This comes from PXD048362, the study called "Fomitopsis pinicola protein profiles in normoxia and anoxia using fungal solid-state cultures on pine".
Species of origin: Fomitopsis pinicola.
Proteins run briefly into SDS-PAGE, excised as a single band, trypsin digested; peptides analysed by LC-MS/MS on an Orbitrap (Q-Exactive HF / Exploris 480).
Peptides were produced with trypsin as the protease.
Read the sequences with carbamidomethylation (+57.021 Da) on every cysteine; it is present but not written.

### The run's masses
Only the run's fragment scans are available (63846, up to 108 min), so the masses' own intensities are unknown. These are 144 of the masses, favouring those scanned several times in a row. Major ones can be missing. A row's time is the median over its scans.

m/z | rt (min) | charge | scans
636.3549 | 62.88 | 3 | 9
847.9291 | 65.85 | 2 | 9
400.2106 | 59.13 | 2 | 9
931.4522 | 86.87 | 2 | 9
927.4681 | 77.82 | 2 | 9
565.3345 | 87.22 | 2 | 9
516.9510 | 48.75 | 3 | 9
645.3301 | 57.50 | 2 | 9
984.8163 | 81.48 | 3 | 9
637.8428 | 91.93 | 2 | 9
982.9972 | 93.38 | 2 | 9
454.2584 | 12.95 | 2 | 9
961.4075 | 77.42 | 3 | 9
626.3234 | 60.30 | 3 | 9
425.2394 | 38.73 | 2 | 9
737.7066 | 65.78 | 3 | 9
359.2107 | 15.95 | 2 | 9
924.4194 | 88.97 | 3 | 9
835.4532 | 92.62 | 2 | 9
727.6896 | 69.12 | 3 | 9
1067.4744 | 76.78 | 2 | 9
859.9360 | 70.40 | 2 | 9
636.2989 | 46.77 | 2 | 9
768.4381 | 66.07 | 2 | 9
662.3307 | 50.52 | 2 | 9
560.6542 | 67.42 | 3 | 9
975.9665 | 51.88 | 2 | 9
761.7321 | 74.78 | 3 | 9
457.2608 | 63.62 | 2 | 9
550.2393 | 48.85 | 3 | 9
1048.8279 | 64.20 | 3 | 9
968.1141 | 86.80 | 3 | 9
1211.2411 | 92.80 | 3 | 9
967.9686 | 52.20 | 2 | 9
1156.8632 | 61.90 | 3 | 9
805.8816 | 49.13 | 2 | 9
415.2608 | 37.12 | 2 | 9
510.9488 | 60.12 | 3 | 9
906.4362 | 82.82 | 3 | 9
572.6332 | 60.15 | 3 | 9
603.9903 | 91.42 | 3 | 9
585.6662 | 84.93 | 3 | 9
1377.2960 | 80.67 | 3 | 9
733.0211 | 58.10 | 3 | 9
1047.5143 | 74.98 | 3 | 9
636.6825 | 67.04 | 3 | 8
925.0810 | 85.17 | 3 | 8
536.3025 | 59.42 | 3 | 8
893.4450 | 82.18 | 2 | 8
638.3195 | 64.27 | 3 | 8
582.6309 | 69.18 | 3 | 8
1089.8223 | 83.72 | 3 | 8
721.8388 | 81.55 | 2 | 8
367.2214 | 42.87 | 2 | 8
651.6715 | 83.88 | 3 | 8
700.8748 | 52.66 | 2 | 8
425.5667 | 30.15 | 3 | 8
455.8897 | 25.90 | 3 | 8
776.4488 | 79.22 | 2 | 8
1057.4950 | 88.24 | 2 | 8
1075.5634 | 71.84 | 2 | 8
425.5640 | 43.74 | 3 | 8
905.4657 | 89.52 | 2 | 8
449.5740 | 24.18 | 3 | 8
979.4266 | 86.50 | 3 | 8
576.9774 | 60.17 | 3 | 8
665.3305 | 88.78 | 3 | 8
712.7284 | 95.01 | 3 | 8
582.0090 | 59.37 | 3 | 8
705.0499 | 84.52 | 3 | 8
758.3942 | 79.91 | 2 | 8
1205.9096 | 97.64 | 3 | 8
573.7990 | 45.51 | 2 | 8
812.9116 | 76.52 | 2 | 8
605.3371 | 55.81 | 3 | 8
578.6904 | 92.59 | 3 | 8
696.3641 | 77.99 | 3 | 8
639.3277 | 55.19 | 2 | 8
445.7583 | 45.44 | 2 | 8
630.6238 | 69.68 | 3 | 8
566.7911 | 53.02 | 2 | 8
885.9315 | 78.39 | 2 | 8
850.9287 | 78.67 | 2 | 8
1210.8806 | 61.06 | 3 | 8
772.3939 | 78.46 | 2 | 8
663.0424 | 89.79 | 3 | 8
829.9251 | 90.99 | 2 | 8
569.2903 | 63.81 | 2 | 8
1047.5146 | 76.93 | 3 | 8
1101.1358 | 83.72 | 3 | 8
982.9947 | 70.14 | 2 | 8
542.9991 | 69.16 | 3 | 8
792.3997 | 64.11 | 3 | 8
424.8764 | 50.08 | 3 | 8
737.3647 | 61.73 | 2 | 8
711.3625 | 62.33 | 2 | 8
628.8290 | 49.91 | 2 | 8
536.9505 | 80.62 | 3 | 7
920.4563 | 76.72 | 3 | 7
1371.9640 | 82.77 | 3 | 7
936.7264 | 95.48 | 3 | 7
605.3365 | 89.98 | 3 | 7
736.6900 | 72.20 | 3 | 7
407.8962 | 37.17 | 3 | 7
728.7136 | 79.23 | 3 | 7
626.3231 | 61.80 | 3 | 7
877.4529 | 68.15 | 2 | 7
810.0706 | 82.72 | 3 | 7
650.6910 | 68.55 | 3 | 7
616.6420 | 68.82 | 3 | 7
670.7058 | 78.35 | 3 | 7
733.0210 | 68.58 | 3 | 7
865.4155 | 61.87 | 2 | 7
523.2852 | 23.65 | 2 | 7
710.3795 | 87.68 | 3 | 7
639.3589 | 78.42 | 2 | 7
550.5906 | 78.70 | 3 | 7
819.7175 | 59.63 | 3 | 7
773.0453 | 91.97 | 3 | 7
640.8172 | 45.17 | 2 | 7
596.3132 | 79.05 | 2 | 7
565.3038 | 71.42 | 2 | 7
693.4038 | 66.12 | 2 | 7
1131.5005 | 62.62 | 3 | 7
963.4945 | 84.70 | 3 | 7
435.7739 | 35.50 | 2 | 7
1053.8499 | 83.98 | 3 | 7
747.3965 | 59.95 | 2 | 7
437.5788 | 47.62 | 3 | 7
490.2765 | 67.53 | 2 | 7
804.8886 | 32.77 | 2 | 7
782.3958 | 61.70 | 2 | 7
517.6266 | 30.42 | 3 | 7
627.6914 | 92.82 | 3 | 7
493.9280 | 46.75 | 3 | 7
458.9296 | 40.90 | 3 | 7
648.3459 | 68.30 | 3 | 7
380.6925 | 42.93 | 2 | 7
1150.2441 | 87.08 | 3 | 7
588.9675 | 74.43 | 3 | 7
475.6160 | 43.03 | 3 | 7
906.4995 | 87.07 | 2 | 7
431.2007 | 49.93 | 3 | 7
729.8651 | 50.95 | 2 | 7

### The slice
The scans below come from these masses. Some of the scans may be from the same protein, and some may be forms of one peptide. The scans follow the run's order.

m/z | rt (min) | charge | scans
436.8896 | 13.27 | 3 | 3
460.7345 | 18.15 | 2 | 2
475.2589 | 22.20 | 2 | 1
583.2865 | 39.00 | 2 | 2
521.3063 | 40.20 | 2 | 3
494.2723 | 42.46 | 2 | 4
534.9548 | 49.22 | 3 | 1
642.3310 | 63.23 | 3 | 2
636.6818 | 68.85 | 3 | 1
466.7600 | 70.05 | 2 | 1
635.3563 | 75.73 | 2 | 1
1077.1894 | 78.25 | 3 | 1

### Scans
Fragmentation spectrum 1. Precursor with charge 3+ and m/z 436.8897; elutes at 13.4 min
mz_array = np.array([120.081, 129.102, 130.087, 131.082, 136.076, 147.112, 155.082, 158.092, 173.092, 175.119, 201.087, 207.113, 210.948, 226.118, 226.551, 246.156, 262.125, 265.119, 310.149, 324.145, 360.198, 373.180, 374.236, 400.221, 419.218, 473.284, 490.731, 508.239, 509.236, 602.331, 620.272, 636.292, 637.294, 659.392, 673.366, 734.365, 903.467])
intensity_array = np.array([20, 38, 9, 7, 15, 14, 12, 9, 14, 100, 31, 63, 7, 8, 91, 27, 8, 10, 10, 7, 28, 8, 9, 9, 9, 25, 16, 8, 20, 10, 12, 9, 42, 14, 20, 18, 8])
Interpretation: none found

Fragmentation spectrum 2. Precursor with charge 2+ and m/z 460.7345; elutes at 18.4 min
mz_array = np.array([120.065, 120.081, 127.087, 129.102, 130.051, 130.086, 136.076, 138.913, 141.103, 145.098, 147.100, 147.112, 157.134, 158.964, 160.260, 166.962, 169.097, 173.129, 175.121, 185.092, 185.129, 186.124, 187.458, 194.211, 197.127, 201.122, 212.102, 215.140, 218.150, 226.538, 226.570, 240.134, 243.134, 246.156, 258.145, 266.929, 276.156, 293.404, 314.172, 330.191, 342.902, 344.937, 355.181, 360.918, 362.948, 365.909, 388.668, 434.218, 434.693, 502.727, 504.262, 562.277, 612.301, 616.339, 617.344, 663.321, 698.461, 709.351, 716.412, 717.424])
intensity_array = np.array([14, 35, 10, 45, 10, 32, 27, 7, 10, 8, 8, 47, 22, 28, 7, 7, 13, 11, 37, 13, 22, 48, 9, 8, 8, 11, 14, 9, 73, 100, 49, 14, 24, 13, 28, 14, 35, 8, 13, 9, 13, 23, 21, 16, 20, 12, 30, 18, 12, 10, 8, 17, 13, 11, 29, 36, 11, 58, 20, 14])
Interpretation: GSLTQMQR - 60%
From: V-type proton ATPase subunit C (FOMPIDRAFT_135508, S8EIN5, Fomitopsis schrenkii), if the peptide is right
Peak annotations:
| m/z | ion |
|---|---|
| 175.121 | y_1 |
| 434.218 | y_3 |
| 562.277 | y_4 |
| 663.321 | y_5 |
| 258.145 | b_3 |
| 240.134 | b_3-H2O |

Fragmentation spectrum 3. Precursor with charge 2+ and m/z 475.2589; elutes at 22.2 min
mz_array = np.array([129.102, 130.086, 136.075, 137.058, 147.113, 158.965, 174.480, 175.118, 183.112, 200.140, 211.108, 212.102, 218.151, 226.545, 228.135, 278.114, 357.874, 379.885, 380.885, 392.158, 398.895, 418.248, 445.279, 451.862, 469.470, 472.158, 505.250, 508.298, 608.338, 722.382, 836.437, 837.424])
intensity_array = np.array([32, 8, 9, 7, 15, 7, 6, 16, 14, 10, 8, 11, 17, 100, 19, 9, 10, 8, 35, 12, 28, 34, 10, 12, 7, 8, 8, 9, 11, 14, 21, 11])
Interpretation: LNNYNLAK - 99%
From: V-type proton ATPase subunit C (FOMPIDRAFT_135508, S8EIN5, Fomitopsis schrenkii)
Peak annotations:
| m/z | ion |
|---|---|
| 147.113 | y_1 |
| 218.151 | y_2 |
| 445.279 | y_4 |
| 608.338 | y_5 |
| 722.382 | y_6 |
| 836.437 | y_7 |
| 228.135 | b_2 |
| 505.250 | b_4 |
| 129.102 | y_1-H2O |
| 130.086 | y_1-NH3 |
| 211.108 | b_2-NH3 |
| 200.140 | a_2 |
| 392.158 | internal NNY |
| 136.075 | imm(Y) |

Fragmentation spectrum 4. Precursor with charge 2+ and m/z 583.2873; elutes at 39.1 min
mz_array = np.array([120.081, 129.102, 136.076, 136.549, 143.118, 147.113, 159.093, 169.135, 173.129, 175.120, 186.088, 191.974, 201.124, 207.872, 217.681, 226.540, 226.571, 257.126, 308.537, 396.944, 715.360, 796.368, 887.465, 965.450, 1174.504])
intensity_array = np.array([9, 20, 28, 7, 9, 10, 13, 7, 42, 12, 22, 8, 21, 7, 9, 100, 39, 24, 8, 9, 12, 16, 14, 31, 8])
Interpretation: no confident match

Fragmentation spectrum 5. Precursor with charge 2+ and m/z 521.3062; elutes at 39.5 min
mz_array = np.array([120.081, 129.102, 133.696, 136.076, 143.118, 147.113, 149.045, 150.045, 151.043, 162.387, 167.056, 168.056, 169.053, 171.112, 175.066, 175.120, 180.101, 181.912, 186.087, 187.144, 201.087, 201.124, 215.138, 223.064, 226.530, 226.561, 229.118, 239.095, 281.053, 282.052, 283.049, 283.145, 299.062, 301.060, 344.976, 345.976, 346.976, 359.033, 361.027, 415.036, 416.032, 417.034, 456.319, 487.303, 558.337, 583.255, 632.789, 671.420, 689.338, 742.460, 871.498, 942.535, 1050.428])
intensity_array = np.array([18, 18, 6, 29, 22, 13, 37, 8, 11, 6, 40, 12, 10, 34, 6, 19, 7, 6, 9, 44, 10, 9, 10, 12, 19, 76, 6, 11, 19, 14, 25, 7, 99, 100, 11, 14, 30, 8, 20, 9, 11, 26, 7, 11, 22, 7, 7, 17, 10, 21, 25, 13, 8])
Interpretation: VAEAIANVVR - 99%
From: PB1 domain-containing protein (DAEQUDRAFT_18236, A0A165UKA6, Daedalea quercina)
Peak annotations:
| m/z | ion |
|---|---|
| 175.120 | y_1 |
| 487.303 | y_4 |
| 558.337 | y_5 |
| 671.420 | y_6 |
| 742.460 | y_7 |
| 871.498 | y_8 |
| 942.535 | y_9 |
| 171.112 | b_2 |
| 143.118 | a_2 |

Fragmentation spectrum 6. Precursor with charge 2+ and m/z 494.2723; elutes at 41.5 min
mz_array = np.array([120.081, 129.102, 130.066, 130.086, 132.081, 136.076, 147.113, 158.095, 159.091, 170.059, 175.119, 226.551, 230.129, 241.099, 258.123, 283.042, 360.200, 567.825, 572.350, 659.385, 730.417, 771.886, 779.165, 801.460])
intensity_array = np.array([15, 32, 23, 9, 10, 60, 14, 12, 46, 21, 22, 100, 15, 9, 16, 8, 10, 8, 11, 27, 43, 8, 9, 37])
Interpretation: WAASLVANR - 99%
From: Phosphotransferase (FOMPIDRAFT_1022483, S8FY32, Fomitopsis schrenkii)
Peak annotations:
| m/z | ion |
|---|---|
| 175.119 | y_1 |
| 360.200 | y_3 |
| 572.350 | y_5 |
| 659.385 | y_6 |
| 730.417 | y_7 |
| 801.460 | y_8 |
| 258.123 | b_2 |
| 158.095 | y_1-NH3 |
| 230.129 | a_2 |
| 159.091 | imm(W) |

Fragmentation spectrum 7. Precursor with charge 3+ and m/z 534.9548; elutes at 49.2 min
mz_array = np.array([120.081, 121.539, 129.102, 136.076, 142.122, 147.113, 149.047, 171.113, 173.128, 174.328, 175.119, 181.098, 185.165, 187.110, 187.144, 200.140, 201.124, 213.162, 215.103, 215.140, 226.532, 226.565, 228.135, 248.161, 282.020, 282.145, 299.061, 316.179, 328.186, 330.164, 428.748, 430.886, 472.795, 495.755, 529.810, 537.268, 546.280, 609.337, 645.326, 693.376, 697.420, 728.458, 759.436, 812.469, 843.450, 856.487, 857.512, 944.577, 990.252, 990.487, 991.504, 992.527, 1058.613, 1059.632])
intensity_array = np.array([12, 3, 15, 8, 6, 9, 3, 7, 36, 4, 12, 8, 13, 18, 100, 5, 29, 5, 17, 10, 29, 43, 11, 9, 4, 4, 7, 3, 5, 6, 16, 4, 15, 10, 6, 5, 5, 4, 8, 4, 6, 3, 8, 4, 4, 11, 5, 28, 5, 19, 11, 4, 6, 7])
Interpretation: TVLPTTPFDNKVDR - 90%
From: Phosphotransferase (FOMPIDRAFT_1022483, S8FY32, Fomitopsis schrenkii)
Peak annotations:
| m/z | ion |
|---|---|
| 175.119 | y_1 |
| 316.179 | y_5^2+ |
| 990.487 | y_8 |
| 495.755 | y_8^2+ |
| 546.280 | y_9^2+ |
| 645.326 | y_11^2+ |
| 201.124 | b_2 |
| 537.268 | y_9-H2O^2+ |
| 173.128 | a_2 |
| 120.081 | imm(F) |

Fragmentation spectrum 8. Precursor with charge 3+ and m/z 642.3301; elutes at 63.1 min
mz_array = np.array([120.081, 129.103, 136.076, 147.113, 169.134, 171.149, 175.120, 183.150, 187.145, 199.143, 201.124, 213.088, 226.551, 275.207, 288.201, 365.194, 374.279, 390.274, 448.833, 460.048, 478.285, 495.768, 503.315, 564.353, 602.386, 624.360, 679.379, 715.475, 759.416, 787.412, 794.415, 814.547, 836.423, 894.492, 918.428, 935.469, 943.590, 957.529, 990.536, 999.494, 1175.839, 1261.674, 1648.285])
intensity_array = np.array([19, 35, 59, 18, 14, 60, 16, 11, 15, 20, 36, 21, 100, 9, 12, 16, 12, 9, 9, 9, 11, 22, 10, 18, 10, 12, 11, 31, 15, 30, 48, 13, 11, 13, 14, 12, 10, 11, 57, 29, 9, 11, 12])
Interpretation: QHVLVNDEPVDDYLLR - 90%; or LHVQVNDEPVDDYLLR - 5%
More than one sequence is compatible with the scan.
From: V-type proton ATPase subunit C (FOMPIDRAFT_135508, S8EIN5, Fomitopsis schrenkii)
Peak annotations (best match):
| m/z | ion |
|---|---|
| 175.120 | y_1 |
| 288.201 | y_2 |
| 564.353 | y_4 |
| 679.379 | y_5 |
| 794.415 | y_6 |
| 990.536 | y_8 |
| 495.768 | y_8^2+ |
| 365.194 | b_3 |
| 478.285 | b_4 |
| 935.469 | b_8 |
| 918.428 | b_8-NH3 |
| 136.076 | imm(Y) |

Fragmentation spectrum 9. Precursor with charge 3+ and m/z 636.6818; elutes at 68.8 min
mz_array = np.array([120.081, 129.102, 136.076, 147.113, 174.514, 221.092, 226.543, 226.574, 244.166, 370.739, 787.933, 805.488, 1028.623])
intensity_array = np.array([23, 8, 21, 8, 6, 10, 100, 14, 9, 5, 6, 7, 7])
Interpretation: YGLPANYTGFIIKPEPK - 90%
From: V-type proton ATPase subunit C (FOMPIDRAFT_135508, S8EIN5, Fomitopsis schrenkii)
Peak annotations:
| m/z | ion |
|---|---|
| 147.113 | y_1 |
| 244.166 | y_2 |
| 1028.623 | y_9 |
| 787.933 | y_14^2+ |
| 221.092 | b_2 |
| 129.102 | y_1-H2O |
| 120.081 | imm(F) |
| 136.076 | imm(Y) |

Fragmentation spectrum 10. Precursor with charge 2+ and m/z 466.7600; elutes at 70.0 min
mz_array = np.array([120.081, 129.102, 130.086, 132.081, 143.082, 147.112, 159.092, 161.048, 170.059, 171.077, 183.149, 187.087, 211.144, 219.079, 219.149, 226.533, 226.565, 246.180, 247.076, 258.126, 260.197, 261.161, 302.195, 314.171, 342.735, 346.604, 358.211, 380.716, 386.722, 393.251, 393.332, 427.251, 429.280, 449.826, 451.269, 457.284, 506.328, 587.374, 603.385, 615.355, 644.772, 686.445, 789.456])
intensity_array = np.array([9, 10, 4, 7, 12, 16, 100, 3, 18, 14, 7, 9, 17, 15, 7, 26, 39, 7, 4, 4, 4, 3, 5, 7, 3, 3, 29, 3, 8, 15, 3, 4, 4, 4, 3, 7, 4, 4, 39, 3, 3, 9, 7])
Interpretation: DMVDVLIK - 90%
From: V-type proton ATPase subunit C (FOMPIDRAFT_135508, S8EIN5, Fomitopsis schrenkii)
Peak annotations:
| m/z | ion |
|---|---|
| 147.112 | y_1 |
| 260.197 | y_2 |
| 587.374 | y_5 |
| 686.445 | y_6 |
| 247.076 | b_2 |
| 129.102 | y_1-H2O |
| 130.086 | y_1-NH3 |
| 219.079 | a_2 |

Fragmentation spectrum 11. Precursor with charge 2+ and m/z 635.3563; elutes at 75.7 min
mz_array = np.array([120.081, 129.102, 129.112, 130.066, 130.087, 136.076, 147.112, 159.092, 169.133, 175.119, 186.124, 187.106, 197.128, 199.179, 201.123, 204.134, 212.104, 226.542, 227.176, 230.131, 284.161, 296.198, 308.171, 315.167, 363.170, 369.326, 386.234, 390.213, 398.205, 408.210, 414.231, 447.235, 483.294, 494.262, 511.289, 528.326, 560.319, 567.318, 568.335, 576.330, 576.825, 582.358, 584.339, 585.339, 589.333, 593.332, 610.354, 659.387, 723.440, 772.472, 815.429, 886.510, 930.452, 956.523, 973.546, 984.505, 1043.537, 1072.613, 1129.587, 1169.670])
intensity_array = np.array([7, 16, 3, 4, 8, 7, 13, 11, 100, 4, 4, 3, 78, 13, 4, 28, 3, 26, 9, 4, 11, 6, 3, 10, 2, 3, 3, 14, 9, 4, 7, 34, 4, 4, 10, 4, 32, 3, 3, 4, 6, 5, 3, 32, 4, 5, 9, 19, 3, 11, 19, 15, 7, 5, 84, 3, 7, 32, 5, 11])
Interpretation: LLLDPEDVSLR - 90%
From: Phosphotransferase (FOMPIDRAFT_1022483, S8FY32, Fomitopsis schrenkii)
Peak annotations:
| m/z | ion |
|---|---|
| 175.119 | y_1 |
| 589.333 | y_5 |
| 815.429 | y_7 |
| 930.452 | y_8 |
| 1043.537 | y_9 |
| 227.176 | b_2 |
| 199.179 | a_2 |
| 129.112 | imm(R) |
Apparently also in the isolation window: VPVSNLVLGWGK (2+, m/z 634.87): y_1 147.112, b_2 197.128, y_2 204.134, b_3 296.198, y_3 390.213, y_4 447.235, y_5 560.319, b_6 610.354, y_6 659.387, y_7 772.472, y_8 886.510, y_9 973.546, y_10 1072.613, y_11 1169.670

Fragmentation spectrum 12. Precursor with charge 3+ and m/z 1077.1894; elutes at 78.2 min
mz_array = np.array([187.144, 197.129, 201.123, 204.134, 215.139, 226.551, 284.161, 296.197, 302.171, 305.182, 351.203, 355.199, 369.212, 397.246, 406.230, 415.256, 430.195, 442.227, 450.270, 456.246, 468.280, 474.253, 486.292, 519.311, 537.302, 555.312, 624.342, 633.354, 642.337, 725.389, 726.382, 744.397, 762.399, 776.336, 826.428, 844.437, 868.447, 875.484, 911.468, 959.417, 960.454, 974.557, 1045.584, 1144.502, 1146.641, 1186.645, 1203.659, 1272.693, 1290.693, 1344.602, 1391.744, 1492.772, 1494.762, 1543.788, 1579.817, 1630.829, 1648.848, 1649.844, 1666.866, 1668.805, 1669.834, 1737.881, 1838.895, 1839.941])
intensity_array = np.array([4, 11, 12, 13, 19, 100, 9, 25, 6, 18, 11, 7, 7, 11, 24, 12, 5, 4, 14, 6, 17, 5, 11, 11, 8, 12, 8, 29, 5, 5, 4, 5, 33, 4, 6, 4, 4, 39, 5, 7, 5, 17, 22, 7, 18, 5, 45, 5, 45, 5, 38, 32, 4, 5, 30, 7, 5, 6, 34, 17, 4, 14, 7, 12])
Interpretation: unassigned
Several fragments fit a peptide of similar m/z: LTVTASSTTSGTAVIENLTTGK (2+, m/z 1076.57): y_2 204.134, b_2 215.139, y_3 305.182, y_4 406.230, b_4 415.256, b_5 486.292, y_5 519.311, y_6 633.354, y_7 762.399, y_8 875.484, y_9 974.557, y_10 1045.584, y_11 1146.641, y_12 1203.659, y_13 1290.693, y_14 1391.744, y_16 1579.817, y_18 1737.881

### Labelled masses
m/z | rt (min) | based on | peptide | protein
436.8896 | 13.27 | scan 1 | no label | -
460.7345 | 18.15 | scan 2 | GSLTQMQR (uncertain) | V-type proton ATPase subunit C (S8EIN5), if the peptide is right
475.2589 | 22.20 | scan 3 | LNNYNLAK | V-type proton ATPase subunit C (S8EIN5)
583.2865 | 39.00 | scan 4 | no label | -
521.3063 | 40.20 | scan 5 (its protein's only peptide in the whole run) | VAEAIANVVR | PB1 domain-containing protein (A0A165UKA6) (rests on one peptide)
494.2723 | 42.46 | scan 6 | WAASLVANR | Phosphotransferase (S8FY32)
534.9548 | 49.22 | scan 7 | TVLPTTPFDNKVDR | Phosphotransferase (S8FY32)
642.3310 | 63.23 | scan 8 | QHVLVNDEPVDDYLLR | V-type proton ATPase subunit C (S8EIN5)
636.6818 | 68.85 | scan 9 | YGLPANYTGFIIKPEPK | V-type proton ATPase subunit C (S8EIN5)
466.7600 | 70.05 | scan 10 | DMVDVLIK | V-type proton ATPase subunit C (S8EIN5)
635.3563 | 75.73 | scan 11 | LLLDPEDVSLR | Phosphotransferase (S8FY32)
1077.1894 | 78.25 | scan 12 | no label | -

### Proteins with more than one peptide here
- Scans 3, 8, 9 and 10: 4 peptides of V-type proton ATPase subunit C (FOMPIDRAFT_135508, S8EIN5, Fomitopsis schrenkii). These scans cover residues 94-109, 126-133, 146-153 and 316-332 of its 392 residues. Scan 2 may belong here too.
- Scans 6, 7 and 11: 3 peptides of Phosphotransferase (FOMPIDRAFT_1022483, S8FY32, Fomitopsis schrenkii). These scans cover residues 283-296, 408-418 and 425-433 of its 525 residues.